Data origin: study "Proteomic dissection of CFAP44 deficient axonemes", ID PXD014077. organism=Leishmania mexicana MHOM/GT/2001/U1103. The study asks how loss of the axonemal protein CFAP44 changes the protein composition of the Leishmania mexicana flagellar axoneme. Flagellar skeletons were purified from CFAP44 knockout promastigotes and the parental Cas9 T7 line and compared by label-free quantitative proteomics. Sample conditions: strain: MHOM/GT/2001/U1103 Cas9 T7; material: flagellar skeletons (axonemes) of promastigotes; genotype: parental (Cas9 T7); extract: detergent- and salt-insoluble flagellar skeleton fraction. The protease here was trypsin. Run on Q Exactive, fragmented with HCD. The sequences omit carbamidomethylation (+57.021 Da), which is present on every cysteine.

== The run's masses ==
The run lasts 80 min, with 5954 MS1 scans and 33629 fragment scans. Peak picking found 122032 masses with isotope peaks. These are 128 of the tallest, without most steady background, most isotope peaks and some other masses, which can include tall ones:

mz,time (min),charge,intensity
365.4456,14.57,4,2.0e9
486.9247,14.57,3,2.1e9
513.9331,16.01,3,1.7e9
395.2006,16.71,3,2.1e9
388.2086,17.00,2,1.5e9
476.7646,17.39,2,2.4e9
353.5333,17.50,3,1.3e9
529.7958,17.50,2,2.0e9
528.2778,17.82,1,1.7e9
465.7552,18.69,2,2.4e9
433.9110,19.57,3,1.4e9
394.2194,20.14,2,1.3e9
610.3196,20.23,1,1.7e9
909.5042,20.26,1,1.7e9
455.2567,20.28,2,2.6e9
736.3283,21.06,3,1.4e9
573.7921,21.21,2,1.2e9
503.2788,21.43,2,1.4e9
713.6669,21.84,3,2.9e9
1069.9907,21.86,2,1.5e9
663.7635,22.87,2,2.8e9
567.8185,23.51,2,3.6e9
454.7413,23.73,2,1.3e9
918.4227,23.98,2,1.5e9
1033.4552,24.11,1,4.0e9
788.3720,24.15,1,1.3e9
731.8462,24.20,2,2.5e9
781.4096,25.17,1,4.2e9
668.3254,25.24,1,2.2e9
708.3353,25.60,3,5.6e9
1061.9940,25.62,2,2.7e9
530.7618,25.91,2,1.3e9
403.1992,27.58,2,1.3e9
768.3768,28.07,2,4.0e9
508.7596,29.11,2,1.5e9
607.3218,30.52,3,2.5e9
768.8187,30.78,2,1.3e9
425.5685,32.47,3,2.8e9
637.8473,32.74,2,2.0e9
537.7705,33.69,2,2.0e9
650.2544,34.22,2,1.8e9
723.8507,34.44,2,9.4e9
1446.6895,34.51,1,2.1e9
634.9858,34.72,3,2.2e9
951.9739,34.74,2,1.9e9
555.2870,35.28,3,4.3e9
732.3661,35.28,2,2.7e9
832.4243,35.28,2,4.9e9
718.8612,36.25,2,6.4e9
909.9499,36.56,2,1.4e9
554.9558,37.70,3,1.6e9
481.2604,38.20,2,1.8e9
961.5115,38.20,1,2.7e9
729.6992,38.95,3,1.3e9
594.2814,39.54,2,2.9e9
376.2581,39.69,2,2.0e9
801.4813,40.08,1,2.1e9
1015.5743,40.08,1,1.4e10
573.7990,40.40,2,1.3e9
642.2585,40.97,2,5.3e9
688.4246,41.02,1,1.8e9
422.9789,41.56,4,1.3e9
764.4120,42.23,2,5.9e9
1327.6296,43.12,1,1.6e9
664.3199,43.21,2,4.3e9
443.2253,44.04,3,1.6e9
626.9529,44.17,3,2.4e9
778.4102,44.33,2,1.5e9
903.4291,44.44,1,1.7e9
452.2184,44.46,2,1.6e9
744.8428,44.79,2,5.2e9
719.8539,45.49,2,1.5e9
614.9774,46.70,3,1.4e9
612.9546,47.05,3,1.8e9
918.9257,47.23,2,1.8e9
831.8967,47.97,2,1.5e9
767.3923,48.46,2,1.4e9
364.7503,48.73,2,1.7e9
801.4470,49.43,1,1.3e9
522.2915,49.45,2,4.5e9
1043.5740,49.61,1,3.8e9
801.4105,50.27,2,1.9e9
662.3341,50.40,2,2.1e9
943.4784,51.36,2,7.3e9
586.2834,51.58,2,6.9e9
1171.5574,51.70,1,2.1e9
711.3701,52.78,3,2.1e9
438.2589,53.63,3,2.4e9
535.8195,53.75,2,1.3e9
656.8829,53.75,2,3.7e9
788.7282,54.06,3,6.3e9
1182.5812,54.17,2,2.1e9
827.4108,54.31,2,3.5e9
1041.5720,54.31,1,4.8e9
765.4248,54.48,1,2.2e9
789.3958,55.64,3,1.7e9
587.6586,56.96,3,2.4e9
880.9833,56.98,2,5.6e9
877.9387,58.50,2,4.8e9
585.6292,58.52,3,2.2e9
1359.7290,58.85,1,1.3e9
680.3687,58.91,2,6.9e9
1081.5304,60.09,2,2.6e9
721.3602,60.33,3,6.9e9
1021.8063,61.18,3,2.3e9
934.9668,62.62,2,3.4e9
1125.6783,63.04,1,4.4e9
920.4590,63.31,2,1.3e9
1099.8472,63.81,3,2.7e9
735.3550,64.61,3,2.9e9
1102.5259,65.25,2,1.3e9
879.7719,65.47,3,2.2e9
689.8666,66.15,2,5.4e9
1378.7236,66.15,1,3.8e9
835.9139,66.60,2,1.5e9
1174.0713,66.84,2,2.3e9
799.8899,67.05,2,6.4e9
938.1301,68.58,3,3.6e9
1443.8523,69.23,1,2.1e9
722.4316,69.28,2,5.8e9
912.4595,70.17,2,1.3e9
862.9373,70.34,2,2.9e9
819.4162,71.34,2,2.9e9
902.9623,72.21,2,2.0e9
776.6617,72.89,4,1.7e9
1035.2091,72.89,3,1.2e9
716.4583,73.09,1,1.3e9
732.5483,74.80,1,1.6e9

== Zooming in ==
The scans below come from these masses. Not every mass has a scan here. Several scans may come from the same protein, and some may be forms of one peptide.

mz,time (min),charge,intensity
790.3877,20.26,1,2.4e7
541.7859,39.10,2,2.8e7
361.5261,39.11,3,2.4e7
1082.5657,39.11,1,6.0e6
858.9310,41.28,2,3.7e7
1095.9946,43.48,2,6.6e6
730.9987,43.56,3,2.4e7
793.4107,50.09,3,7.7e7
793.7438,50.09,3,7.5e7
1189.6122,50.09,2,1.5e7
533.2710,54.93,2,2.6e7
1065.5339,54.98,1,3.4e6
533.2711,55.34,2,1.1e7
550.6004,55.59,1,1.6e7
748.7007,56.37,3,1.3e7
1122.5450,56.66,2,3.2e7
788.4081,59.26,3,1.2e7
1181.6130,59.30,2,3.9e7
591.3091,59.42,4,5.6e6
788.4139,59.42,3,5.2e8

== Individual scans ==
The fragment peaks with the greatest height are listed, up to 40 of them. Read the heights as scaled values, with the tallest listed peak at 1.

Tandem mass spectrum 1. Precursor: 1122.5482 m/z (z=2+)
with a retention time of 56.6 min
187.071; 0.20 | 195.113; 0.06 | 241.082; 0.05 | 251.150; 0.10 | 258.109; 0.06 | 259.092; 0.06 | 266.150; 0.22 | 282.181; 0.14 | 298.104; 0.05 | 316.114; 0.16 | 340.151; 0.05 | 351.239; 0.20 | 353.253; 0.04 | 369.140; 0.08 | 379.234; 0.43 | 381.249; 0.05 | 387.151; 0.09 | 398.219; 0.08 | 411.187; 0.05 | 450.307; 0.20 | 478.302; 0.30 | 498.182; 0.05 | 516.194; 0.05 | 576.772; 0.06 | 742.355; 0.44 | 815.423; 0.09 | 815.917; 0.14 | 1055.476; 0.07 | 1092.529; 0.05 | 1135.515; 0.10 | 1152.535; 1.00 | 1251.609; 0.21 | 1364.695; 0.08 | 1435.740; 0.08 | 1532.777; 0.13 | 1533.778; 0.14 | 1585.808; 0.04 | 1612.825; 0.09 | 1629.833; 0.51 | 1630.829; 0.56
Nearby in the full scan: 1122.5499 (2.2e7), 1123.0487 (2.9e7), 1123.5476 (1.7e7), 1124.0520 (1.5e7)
Interpreted peaks: 742.355 = y6, 1055.476 = y9 +PTD, 1152.535 = y10 +P, 576.772 = y10^2+, 1251.609 = y11 +V, 1364.695 = y12 +I, 1435.740 = y13 +A, 1532.777 = y14 +P, 1629.833 = y15 +P, 815.423 = y15^2+, 258.109 = b3 +EAG, 387.151 = b4 +E, 516.194 = b5 +E, 1135.515 = y10-NH3, 1612.825 = y15-NH3, 369.140 = b4-H2O, 498.182 = b5-H2O, 187.071 = internal GE, 195.113 = internal PP, 241.082 = internal EE-H2O, 259.092 = internal EE, 266.150 = internal PPA, 282.181 = internal PAI, 298.104 = internal GEE-H2O, 316.114 = internal GEE, 379.234 = internal PPAI, 381.249 = internal PAIV, 411.187 = internal PPTD, 478.302 = internal PPAIV, 815.917 = y15^2+ M+1, 1533.778 = y14 M+1, 1630.829 = y15 M+1
Top hit: EAGEEVPPAIVPPTDAYTTMR - firm, 99%
Source protein: DM10 domain-containing protein (LMXM_27_0870, E9AYY9)

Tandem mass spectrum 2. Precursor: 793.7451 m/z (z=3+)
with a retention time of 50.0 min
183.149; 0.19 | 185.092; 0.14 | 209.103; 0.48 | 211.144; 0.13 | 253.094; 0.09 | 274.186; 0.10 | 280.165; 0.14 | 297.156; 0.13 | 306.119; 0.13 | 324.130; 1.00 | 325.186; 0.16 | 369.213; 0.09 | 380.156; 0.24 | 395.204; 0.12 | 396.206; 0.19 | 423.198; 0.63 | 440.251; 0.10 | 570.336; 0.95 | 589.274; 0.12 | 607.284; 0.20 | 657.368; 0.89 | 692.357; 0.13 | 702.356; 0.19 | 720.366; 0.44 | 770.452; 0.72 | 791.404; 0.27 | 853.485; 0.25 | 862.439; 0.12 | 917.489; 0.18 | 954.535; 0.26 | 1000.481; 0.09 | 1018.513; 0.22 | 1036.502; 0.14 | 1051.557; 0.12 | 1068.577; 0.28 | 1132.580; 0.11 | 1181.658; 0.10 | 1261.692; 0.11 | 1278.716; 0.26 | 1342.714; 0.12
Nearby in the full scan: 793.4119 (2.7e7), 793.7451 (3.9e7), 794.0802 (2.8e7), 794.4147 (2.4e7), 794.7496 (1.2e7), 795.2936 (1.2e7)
Interpreted peaks: 274.186 = y2 +VR, 570.336 = y5 +PAQ, 657.368 = y6 +S, 770.452 = y7 +L, 917.489 = y8 +M[Oxidation], 1132.580 = y10 +NT, 1342.714 = y12 +PL, 209.103 = b2 +AH, 324.130 = b3 +D, 423.198 = b4 +V, 607.284 = b6 +PS, 720.366 = b7 +I, 791.404 = b8 +A, 396.206 = b8^2+, 862.439 = b9 +A, 1036.502 = b11 +SS, 853.485 = y8-CH4SO, 954.535 = y9-CH4SO, 1068.577 = y10-CH4SO, 1181.658 = y11-CH4SO, 1278.716 = y12-CH4SO, 306.119 = b3-H2O, 589.274 = b6-H2O, 702.356 = b7-H2O, 395.204 = a4, 183.149 = internal PL-CO, 185.092 = internal PS, 211.144 = internal PL, 253.094 = internal HD, 297.156 = internal PAQ, 325.186 = internal PLN, 369.213 = internal PSIA, 440.251 = internal PSIAA
Top hit: AHDVPSIAASSPLNTM[Oxidation]LSPAQVR at M+1 - firm, 99%
Source protein: DM10 domain-containing protein (LMXM_27_0870, E9AYY9)

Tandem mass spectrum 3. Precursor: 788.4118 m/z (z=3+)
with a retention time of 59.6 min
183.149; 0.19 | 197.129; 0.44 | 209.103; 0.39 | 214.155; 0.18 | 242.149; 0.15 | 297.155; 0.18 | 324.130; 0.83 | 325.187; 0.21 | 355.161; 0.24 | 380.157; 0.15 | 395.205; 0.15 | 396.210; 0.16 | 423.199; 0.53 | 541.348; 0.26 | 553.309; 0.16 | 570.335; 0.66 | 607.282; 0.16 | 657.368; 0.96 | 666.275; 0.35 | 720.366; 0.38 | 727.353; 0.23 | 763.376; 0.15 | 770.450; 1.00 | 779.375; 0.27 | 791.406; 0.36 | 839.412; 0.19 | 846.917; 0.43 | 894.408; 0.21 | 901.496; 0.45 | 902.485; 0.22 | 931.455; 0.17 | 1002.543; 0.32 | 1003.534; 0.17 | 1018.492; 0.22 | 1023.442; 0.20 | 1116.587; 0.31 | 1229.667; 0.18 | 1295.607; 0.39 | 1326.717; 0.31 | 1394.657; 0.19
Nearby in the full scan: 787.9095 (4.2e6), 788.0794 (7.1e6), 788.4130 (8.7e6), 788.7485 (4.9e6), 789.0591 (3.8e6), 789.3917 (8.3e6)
Interpreted peaks: 570.335 = y5, 657.368 = y6 +S, 770.450 = y7 +L, 901.496 = y8 +M, 1002.543 = y9 +T, 1116.587 = y10 +N, 1229.667 = y11 +L, 1326.717 = y12 +P, 209.103 = b2 +AH, 324.130 = b3 +D, 423.199 = b4 +V, 607.282 = b6 +PS, 720.366 = b7 +I, 791.406 = b8 +A, 396.210 = b8^2+, 553.309 = y5-NH3, 931.455 = b10-H2O, 1018.492 = b11-H2O, 395.205 = a4, 197.129 = internal VP, 297.155 = internal PAQ, 325.187 = internal PLN
Top hit: AHDVPSIAASSPLNTMLSPAQVR at M+1 - firm, 99%
Source protein: DM10 domain-containing protein (LMXM_27_0870, E9AYY9)

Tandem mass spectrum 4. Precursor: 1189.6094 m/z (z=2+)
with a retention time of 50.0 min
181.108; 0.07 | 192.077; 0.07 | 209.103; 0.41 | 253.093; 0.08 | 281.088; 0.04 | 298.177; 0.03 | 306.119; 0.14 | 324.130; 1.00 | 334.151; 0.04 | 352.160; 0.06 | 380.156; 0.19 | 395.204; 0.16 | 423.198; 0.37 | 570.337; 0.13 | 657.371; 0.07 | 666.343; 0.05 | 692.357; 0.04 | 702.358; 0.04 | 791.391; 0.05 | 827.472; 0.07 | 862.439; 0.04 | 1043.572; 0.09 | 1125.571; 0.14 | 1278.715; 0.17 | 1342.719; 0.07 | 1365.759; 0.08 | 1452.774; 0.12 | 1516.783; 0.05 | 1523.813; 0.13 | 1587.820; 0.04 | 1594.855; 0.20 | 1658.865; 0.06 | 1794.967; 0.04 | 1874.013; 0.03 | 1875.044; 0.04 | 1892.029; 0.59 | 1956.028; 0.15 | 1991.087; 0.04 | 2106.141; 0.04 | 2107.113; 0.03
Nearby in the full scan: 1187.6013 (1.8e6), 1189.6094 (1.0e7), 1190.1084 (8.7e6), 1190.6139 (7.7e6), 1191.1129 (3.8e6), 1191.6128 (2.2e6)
Interpreted peaks: 570.337 = y5, 657.371 = y6 +S, 1342.719 = y12, 1516.783 = y14 +SS, 1587.820 = y15 +A, 1658.865 = y16 +A, 1956.028 = y19 +PSI, 209.103 = b2 +AH, 324.130 = b3 +D, 423.198 = b4 +V, 862.439 = b9, 1278.715 = y12-CH4SO, 1365.759 = y13-CH4SO, 1452.774 = y14-CH4SO, 1523.813 = y15-CH4SO, 1594.855 = y16-CH4SO, 1794.967 = y18-CH4SO, 1892.029 = y19-CH4SO, 1991.087 = y20-CH4SO, 306.119 = b3-H2O, 702.358 = b7-H2O, 181.108 = a2, 395.204 = a4, 253.093 = internal HD, 298.177 = internal PSI, 352.160 = internal HDV
Top hit: AHDVPSIAASSPLNTM[Oxidation]LSPAQVR - good, 90%
Source protein: DM10 domain-containing protein (LMXM_27_0870, E9AYY9)

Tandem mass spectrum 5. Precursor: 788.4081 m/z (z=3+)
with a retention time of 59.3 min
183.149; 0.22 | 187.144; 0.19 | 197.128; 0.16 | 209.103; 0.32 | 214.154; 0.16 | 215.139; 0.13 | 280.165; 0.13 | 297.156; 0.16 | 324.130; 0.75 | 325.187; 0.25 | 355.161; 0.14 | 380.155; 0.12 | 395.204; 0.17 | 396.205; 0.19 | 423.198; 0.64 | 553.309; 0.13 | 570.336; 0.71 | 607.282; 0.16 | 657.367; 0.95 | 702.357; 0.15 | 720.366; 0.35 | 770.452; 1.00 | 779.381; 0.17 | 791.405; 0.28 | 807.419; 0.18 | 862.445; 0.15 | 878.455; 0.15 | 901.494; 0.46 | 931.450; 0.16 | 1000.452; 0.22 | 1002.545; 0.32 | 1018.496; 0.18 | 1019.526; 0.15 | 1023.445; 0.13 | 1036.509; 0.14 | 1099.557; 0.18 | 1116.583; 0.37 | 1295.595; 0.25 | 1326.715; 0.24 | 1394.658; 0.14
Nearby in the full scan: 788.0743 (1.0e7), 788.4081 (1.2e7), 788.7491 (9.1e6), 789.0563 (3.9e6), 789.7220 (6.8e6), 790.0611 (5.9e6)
Interpreted peaks: 570.336 = y5, 657.367 = y6 +S, 770.452 = y7 +L, 901.494 = y8 +M, 1002.545 = y9 +T, 1116.583 = y10 +N, 1326.715 = y12 +PL, 209.103 = b2 +AH, 324.130 = b3 +D, 423.198 = b4 +V, 607.282 = b6 +PS, 720.366 = b7 +I, 791.405 = b8 +A, 396.205 = b8^2+, 862.445 = b9 +A, 1036.509 = b11 +SS, 553.309 = y5-NH3, 1099.557 = y10-NH3, 702.357 = b7-H2O, 1018.496 = b11-H2O, 395.204 = a4, 197.128 = internal VP, 297.156 = internal PAQ, 325.187 = internal PLN
Top hit: AHDVPSIAASSPLNTMLSPAQVR at M+1 - firm, 99%
Source protein: DM10 domain-containing protein (LMXM_27_0870, E9AYY9)

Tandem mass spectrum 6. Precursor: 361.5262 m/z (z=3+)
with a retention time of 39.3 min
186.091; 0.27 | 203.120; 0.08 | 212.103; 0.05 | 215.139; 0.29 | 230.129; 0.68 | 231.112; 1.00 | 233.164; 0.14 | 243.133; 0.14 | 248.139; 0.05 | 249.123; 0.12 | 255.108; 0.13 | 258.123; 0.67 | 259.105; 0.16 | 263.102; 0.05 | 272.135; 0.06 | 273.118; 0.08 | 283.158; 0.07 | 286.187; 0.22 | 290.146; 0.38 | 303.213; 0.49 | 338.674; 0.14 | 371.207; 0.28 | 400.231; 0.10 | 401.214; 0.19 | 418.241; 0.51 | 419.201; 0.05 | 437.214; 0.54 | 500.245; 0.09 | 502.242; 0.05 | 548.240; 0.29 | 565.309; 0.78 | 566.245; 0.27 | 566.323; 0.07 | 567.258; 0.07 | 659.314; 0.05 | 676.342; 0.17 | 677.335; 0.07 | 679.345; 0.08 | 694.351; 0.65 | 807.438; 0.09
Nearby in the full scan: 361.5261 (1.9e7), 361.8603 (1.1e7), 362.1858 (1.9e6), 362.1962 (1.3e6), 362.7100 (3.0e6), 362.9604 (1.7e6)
Interpreted peaks: 303.213 = y2 +RK, 418.241 = y3 +D, 565.309 = y4 +F, 283.158 = y4^2+, 694.351 = y5 +E, 807.438 = y6 +L, 286.187 = y2-NH3, 400.231 = y3-H2O, 401.214 = y3-NH3, 676.342 = y5-H2O, 338.674 = y5-H2O^2+, 258.123 = b2-H2O, 259.105 = b2-NH3, 371.207 = b3-H2O, 500.245 = b4-H2O, 248.139 = a2, 215.139 = internal LE-CO, 243.133 = internal LE, 263.102 = internal FD, 272.135 = internal DR, 419.201 = internal FDR
Top hit: QFLEFDRK - firm, 99%
Source protein: DM10 domain-containing protein (LMXM_27_0870, E9AYY9)

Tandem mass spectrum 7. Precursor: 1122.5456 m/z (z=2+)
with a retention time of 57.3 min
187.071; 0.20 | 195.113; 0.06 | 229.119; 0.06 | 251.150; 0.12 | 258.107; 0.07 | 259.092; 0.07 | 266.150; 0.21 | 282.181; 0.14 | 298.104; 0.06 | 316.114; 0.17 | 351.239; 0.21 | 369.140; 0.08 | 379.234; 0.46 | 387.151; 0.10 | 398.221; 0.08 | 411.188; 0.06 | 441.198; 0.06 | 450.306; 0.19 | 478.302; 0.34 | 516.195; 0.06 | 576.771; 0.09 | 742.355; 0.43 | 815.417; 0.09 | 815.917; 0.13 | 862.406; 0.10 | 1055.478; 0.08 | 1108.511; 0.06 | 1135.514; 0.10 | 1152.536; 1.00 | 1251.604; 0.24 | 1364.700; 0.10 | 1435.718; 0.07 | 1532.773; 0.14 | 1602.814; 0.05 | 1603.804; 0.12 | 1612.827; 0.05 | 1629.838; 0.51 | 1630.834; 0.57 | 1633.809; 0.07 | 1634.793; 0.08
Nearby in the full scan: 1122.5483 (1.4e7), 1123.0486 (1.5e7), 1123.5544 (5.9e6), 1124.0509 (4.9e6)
The same precursor as scan 1. Shared peaks include scan 1's y10, y10^2+, y11, y12, y13, y14, y15 and y15^2+.
Interpreted peaks: 742.355 = y6, 1055.478 = y9 +PTD, 1152.536 = y10 +P, 576.771 = y10^2+, 1251.604 = y11 +V, 1364.700 = y12 +I, 1435.718 = y13 +A, 1532.773 = y14 +P, 1629.838 = y15 +P, 815.417 = y15^2+, 258.107 = b3 +EAG, 387.151 = b4 +E, 516.195 = b5 +E, 1135.514 = y10-NH3, 1612.827 = y15-NH3, 369.140 = b4-H2O, 862.406 = b9-H2O, 187.071 = internal GE, 195.113 = internal PP, 229.119 = internal EV, 259.092 = internal EE, 266.150 = internal PPA, 282.181 = internal PAI, 298.104 = internal GEE-H2O, 316.114 = internal GEE, 379.234 = internal PPAI, 411.188 = internal PPTD, 478.302 = internal PPAIV, 815.917 = y15^2+ M+1, 1630.834 = y15 M+1
Top hit: EAGEEVPPAIVPPTDAYTTMR - firm, 99%
Source protein: DM10 domain-containing protein (LMXM_27_0870, E9AYY9)

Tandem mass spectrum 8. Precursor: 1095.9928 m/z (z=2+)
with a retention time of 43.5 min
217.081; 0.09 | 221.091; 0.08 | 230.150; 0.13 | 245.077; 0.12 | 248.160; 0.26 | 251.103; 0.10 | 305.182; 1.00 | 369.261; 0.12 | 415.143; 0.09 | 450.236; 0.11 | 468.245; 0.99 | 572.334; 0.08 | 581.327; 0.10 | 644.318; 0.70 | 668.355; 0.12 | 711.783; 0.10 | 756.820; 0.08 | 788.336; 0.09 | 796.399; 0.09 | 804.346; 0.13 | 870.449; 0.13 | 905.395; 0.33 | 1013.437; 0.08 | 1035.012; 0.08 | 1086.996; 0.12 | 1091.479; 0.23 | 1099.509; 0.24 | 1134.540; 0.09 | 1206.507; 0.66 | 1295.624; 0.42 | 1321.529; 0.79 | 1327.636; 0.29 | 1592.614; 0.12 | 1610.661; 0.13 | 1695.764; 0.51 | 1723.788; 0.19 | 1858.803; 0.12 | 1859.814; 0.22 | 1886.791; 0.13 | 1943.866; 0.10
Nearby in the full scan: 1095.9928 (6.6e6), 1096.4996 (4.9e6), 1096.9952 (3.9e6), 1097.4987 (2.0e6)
Interpreted peaks: 248.160 = y2 +TK, 305.182 = y3 +G, 468.245 = y4 +Y, 581.327 = y5 +L, 668.355 = y6 +S, 870.449 = y8 +TT, 369.261 = b3 +VLR, 644.318 = b5 +CD, 804.346 = b6 +C, 905.395 = b7 +T, 1091.479 = b8 +W, 1206.507 = b9 +D, 1321.529 = b10 +D, 711.783 = b11^2+ +T, 1610.661 = b13 +TS, 1886.791 = b15 +LY, 230.150 = y2-H2O, 450.236 = y4-H2O, 1858.803 = a15, 1086.996 = precursor-H2O^2+, 217.081 = internal DT, 221.091 = internal YG, 1859.814 = a15 M+1
Top hit: VLRCDCTWDDTTSLYGTK - firm, 99%
Source protein: DM10 domain-containing protein (LMXM_27_0870, E9AYY9)

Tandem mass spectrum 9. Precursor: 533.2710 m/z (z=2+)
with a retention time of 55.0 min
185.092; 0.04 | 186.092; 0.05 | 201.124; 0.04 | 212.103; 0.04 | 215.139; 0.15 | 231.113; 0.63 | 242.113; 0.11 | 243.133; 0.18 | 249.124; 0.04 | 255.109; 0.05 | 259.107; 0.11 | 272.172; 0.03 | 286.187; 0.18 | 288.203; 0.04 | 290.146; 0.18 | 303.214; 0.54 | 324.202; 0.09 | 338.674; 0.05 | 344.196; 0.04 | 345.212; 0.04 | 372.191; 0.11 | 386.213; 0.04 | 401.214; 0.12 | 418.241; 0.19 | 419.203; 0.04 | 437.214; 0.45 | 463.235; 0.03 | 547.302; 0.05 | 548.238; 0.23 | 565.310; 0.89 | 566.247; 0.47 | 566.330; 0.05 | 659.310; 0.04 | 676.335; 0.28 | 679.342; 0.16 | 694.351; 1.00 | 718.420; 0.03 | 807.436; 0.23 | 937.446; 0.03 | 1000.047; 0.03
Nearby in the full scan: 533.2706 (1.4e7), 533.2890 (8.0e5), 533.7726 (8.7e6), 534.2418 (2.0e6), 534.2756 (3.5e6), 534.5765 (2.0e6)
Compared with scan 6, the neutral mass is about 17.03 Da lighter. The peaks in common include scan 6's y2, y3, y4, y5 and y6.
Interpreted peaks: 303.214 = y2 +RK, 418.241 = y3 +D, 565.310 = y4 +F, 694.351 = y5 +E, 807.436 = y6 +L, 259.107 = b2 +[Gln->pyro-Glu]-QF, 372.191 = b3 +L, 286.187 = y2-NH3, 401.214 = y3-NH3, 547.302 = y4-H2O, 676.335 = y5-H2O, 338.674 = y5-H2O^2+, 231.113 = a2, 344.196 = a3, 215.139 = internal LE-CO, 243.133 = internal LE, 419.203 = internal FDR
Top hit: [Gln->pyro-Glu]-QFLEFDRK - firm, 99%
Source protein: DM10 domain-containing protein (LMXM_27_0870, E9AYY9)

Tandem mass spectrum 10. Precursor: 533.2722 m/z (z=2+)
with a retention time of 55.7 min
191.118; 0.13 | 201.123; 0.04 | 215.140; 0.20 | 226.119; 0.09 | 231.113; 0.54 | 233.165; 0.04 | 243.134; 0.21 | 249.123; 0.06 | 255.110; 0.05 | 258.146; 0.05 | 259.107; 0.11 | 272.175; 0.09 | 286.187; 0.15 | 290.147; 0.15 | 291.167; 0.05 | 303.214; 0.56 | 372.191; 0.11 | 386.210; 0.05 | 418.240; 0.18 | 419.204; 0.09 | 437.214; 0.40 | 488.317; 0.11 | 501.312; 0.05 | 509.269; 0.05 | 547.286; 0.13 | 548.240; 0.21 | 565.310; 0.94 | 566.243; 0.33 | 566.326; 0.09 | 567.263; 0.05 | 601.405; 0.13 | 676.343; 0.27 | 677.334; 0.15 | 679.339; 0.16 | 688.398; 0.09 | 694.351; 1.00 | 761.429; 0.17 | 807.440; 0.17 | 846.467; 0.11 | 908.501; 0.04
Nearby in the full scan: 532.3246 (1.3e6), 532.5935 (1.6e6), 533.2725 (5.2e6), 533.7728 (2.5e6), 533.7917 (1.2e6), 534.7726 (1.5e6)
Same precursor as scan 9. The peaks in common include that scan's b2, b3, y2, y3, y4, y5 and y6.
Interpreted peaks: 303.214 = y2 +RK, 418.240 = y3 +D, 565.310 = y4 +F, 694.351 = y5 +E, 807.440 = y6 +L, 259.107 = b2 +[Gln->pyro-Glu]-QF, 372.191 = b3 +L, 286.187 = y2-NH3, 676.343 = y5-H2O, 231.113 = a2, 215.140 = internal LE-CO, 243.134 = internal LE, 419.204 = internal FDR
Top hit: [Gln->pyro-Glu]-QFLEFDRK - firm, 99%
Source protein: DM10 domain-containing protein (LMXM_27_0870, E9AYY9)

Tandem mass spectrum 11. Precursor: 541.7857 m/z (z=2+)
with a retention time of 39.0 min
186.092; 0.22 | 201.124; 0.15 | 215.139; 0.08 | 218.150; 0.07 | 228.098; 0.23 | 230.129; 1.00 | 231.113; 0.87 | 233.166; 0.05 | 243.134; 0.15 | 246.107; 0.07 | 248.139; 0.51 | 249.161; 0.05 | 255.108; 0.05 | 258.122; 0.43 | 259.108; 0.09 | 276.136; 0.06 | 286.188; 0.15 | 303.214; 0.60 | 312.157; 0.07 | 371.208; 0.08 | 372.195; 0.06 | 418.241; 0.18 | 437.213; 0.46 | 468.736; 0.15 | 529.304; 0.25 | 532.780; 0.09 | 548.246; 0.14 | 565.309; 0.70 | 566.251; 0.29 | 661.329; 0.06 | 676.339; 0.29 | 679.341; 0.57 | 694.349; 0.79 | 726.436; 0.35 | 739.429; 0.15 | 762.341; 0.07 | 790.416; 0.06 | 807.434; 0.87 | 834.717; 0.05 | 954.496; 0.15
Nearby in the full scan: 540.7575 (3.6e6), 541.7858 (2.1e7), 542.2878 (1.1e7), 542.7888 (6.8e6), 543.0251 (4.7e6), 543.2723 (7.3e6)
The same neutral mass as scan 6, in a different charge state and at about the same time. Shared peaks include scan 6's y2, y3, y4, y5 and y6.
Interpreted peaks: 303.214 = y2 +RK, 418.241 = y3 +D, 565.309 = y4 +F, 694.349 = y5 +E, 807.434 = y6 +L, 954.496 = y7 +F, 276.136 = b2 +QF, 468.736 = b7^2+, 286.188 = y2-NH3, 676.339 = y5-H2O, 790.416 = y6-NH3, 258.122 = b2-H2O, 259.108 = b2-NH3, 371.208 = b3-H2O, 372.195 = b3-NH3, 762.341 = b6-H2O, 248.139 = a2, 532.780 = precursor-H2O^2+, 215.139 = internal LE-CO, 243.134 = internal LE, 548.246 = internal EFDR
Top hit: QFLEFDRK - firm, 99%
Source protein: DM10 domain-containing protein (LMXM_27_0870, E9AYY9)

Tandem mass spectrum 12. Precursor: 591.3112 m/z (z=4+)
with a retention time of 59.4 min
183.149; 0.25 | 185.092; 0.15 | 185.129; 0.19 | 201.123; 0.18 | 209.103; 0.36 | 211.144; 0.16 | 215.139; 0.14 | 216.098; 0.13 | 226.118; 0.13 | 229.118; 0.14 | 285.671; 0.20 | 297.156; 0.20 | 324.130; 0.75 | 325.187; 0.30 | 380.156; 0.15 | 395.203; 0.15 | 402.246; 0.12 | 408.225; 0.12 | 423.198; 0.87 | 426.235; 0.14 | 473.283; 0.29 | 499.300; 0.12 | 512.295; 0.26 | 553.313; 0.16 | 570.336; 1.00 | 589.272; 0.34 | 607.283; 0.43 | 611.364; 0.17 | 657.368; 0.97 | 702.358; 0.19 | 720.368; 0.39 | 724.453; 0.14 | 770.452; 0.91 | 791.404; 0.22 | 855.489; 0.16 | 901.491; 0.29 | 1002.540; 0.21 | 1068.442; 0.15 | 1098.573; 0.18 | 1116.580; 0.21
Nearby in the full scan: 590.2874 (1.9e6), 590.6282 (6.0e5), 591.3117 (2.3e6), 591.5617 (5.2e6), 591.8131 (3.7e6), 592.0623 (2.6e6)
Against scan 4, this peptide measures about 15.99 Da lighter. Recurring here: scan 4's b2, b3, b4, y5 and y6.
Interpreted peaks: 402.246 = y3 +QVR, 473.283 = y4 +A, 570.336 = y5 +P, 285.671 = y5^2+, 657.368 = y6 +S, 770.452 = y7 +L, 901.491 = y8 +M, 1002.540 = y9 +T, 1116.580 = y10 +N, 209.103 = b2 +AH, 324.130 = b3 +D, 423.198 = b4 +V, 607.283 = b6 +PS, 720.368 = b7 +I, 791.404 = b8 +A, 553.313 = y5-NH3, 1098.573 = y10-H2O, 589.272 = b6-H2O, 702.358 = b7-H2O, 395.203 = a4, 183.149 = internal PL-CO, 185.092 = internal PS, 185.129 = internal IA, 201.123 = internal SI, 211.144 = internal PL, 216.098 = internal NT, 297.156 = internal PAQ, 325.187 = internal PLN, 426.235 = internal PLNT
Top hit: AHDVPSIAASSPLNTMLSPAQVR - firm, 99%
Source protein: DM10 domain-containing protein (LMXM_27_0870, E9AYY9)

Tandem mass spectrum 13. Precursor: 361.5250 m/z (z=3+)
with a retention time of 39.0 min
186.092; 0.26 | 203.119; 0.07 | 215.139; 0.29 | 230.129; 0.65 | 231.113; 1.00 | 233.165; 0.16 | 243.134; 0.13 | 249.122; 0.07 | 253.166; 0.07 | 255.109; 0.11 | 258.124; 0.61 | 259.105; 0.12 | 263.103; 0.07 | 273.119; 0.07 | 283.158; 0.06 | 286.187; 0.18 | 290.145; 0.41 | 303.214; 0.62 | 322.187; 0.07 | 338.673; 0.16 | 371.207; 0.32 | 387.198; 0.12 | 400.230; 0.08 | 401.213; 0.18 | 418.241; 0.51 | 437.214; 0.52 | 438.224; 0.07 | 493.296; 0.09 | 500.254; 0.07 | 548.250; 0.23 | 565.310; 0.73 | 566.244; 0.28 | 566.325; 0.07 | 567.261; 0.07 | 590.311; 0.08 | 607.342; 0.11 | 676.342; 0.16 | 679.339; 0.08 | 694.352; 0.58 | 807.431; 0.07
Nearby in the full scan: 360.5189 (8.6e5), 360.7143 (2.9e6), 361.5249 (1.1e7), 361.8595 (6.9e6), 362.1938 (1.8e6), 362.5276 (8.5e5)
The same precursor as scan 6 and at about the same time. Recurring here: scan 6's y2, y3, y4, y4^2+, y5 and y6.
Interpreted peaks: 303.214 = y2 +RK, 418.241 = y3 +D, 565.310 = y4 +F, 283.158 = y4^2+, 694.352 = y5 +E, 807.431 = y6 +L, 286.187 = y2-NH3, 400.230 = y3-H2O, 401.213 = y3-NH3, 676.342 = y5-H2O, 338.673 = y5-H2O^2+, 258.124 = b2-H2O, 259.105 = b2-NH3, 371.207 = b3-H2O, 500.254 = b4-H2O, 215.139 = internal LE-CO, 243.134 = internal LE, 263.103 = internal FD, 548.250 = internal EFDR
Top hit: QFLEFDRK - firm, 99%
Source protein: DM10 domain-containing protein (LMXM_27_0870, E9AYY9)

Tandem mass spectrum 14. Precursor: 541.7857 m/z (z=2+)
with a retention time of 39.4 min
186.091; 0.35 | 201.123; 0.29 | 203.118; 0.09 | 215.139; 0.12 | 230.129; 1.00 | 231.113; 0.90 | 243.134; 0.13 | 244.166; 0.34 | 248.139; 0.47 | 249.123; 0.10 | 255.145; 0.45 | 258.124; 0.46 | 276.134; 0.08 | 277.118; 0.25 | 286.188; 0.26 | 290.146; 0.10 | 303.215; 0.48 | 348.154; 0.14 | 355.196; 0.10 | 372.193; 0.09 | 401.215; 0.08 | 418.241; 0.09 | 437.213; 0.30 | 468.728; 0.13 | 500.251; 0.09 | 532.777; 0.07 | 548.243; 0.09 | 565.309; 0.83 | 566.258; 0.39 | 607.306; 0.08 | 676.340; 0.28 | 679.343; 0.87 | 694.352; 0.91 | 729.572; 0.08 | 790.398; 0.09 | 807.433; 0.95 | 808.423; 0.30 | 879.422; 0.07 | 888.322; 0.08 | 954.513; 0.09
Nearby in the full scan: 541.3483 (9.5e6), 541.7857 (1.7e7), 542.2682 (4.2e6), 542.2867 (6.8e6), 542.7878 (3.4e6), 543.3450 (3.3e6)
The same precursor as scan 11 and at about the same time. Shared peaks include scan 11's b2, b7^2+, y2, y3, y4, y5, y6 and y7.
Interpreted peaks: 303.215 = y2 +RK, 418.241 = y3 +D, 565.309 = y4 +F, 694.352 = y5 +E, 807.433 = y6 +L, 954.513 = y7 +F, 276.134 = b2 +QF, 468.728 = b7^2+, 286.188 = y2-NH3, 401.215 = y3-NH3, 676.340 = y5-H2O, 258.124 = b2-H2O, 372.193 = b3-NH3, 500.251 = b4-H2O, 248.139 = a2, 532.777 = precursor-H2O^2+, 215.139 = internal LE-CO, 243.134 = internal LE, 249.123 = internal EF-CO, 277.118 = internal EF, 548.243 = internal EFDR
Top hit: QFLEFDRK - firm, 99%
Source protein: DM10 domain-containing protein (LMXM_27_0870, E9AYY9)

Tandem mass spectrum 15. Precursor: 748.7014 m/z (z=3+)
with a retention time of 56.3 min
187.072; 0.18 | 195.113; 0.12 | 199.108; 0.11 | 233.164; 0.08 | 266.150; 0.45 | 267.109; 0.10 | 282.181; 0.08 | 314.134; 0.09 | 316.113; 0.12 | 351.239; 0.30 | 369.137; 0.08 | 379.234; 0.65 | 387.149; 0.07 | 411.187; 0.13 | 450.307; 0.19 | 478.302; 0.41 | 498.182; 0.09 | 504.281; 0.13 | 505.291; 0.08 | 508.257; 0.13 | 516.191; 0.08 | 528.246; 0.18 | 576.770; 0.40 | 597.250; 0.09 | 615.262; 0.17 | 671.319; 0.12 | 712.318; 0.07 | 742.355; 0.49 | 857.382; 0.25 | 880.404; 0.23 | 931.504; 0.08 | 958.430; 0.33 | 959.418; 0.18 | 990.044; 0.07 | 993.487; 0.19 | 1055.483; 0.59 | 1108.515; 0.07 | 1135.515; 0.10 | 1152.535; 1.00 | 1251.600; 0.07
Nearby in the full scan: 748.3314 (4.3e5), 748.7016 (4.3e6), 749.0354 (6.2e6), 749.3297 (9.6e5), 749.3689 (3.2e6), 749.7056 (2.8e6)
Same neutral mass as scan 1, in a different charge state and at about the same time. The peaks in common include scan 1's b4, b5, y6, y9, y10, y10^2+ and y11.
Interpreted peaks: 508.257 = y4, 671.319 = y5 +Y, 742.355 = y6 +A, 857.382 = y7 +D, 958.430 = y8 +T, 1055.483 = y9 +P, 528.246 = y9^2+, 1152.535 = y10 +P, 576.770 = y10^2+, 1251.600 = y11 +V, 387.149 = b4, 516.191 = b5 +E, 615.262 = b6 +V, 712.318 = b7 +P, 880.404 = b9 +PA, 993.487 = b10 +I, 1135.515 = y10-NH3, 369.137 = b4-H2O, 498.182 = b5-H2O, 597.250 = b6-H2O, 187.072 = internal GE, 195.113 = internal PP, 199.108 = internal PT, 266.150 = internal PPA, 282.181 = internal PAI, 314.134 = internal PTD, 316.113 = internal GEE, 379.234 = internal PPAI, 411.187 = internal PPTD, 478.302 = internal PPAIV
Top hit: EAGEEVPPAIVPPTDAYTTMR - firm, 99%
Source protein: DM10 domain-containing protein (LMXM_27_0870, E9AYY9)

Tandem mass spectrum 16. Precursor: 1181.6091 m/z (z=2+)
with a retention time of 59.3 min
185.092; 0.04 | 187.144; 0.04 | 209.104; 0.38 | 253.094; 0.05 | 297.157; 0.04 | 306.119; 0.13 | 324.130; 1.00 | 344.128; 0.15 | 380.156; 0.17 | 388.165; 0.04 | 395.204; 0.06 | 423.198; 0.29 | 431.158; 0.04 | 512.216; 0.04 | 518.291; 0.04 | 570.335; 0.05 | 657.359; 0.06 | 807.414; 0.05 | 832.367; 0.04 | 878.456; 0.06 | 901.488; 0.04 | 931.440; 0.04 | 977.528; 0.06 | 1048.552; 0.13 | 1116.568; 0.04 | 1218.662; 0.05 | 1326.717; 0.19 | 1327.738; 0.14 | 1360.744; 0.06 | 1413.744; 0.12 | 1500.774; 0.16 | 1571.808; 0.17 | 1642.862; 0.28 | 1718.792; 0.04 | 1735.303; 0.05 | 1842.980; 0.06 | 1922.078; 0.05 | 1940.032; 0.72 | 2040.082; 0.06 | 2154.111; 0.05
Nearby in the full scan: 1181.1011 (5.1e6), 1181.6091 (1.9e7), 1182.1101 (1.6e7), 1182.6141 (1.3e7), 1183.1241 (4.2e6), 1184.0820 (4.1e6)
Same neutral mass as scan 12, at another charge and at about the same time. The peaks in common include scan 12's b2, b3, b4, y5, y6, y8 and y10.
Interpreted peaks: 570.335 = y5, 657.359 = y6 +S, 901.488 = y8 +ML, 1116.568 = y10 +NT, 1326.717 = y12 +PL, 1413.744 = y13 +S, 1500.774 = y14 +S, 1571.808 = y15 +A, 1642.862 = y16 +A, 1842.980 = y18 +SI, 1940.032 = y19 +P, 2154.111 = y21 +DV, 209.104 = b2 +AH, 324.130 = b3 +D, 423.198 = b4 +V, 306.119 = b3-H2O, 395.204 = a4, 185.092 = internal PS, 253.094 = internal HD, 297.157 = internal PAQ
Top hit: AHDVPSIAASSPLNTMLSPAQVR - firm, 99%
Source protein: DM10 domain-containing protein (LMXM_27_0870, E9AYY9)

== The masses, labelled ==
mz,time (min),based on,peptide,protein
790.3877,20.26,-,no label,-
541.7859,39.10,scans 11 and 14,QFLEFDRK,DM10 domain-containing protein (E9AYY9)
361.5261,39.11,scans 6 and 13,QFLEFDRK,DM10 domain-containing protein (E9AYY9)
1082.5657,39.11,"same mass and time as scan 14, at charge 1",QFLEFDRK,DM10 domain-containing protein (E9AYY9)
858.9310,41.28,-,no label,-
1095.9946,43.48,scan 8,VLRCDCTWDDTTSLYGTK,DM10 domain-containing protein (E9AYY9)
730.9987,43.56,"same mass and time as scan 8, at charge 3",VLRCDCTWDDTTSLYGTK,DM10 domain-containing protein (E9AYY9)
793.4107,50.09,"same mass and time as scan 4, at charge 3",AHDVPSIAASSPLNTM[Oxidation]LSPAQVR,DM10 domain-containing protein (E9AYY9)
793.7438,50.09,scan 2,AHDVPSIAASSPLNTM[Oxidation]LSPAQVR at M+1,DM10 domain-containing protein (E9AYY9)
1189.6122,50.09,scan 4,AHDVPSIAASSPLNTM[Oxidation]LSPAQVR,DM10 domain-containing protein (E9AYY9)
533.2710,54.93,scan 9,[Gln->pyro-Glu]-QFLEFDRK,DM10 domain-containing protein (E9AYY9)
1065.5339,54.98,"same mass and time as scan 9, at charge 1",[Gln->pyro-Glu]-QFLEFDRK,DM10 domain-containing protein (E9AYY9)
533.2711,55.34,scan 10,[Gln->pyro-Glu]-QFLEFDRK,DM10 domain-containing protein (E9AYY9)
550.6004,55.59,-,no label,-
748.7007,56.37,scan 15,EAGEEVPPAIVPPTDAYTTMR,DM10 domain-containing protein (E9AYY9)
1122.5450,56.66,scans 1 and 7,EAGEEVPPAIVPPTDAYTTMR,DM10 domain-containing protein (E9AYY9)
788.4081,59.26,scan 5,AHDVPSIAASSPLNTMLSPAQVR at M+1,DM10 domain-containing protein (E9AYY9)
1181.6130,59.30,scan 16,AHDVPSIAASSPLNTMLSPAQVR,DM10 domain-containing protein (E9AYY9)
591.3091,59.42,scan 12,AHDVPSIAASSPLNTMLSPAQVR,DM10 domain-containing protein (E9AYY9)
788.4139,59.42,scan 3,AHDVPSIAASSPLNTMLSPAQVR at M+1,DM10 domain-containing protein (E9AYY9)

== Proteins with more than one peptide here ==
- Scans 1, 2, 3, 4, 5, 6, 7, 8, 9, 10, 11, 12, 13, 14, 15 and 16: 4 peptides of DM10 domain-containing protein (LMXM_27_0870, E9AYY9). These scans cover residues 193-213, 220-242 and 246-271 of its 756 residues.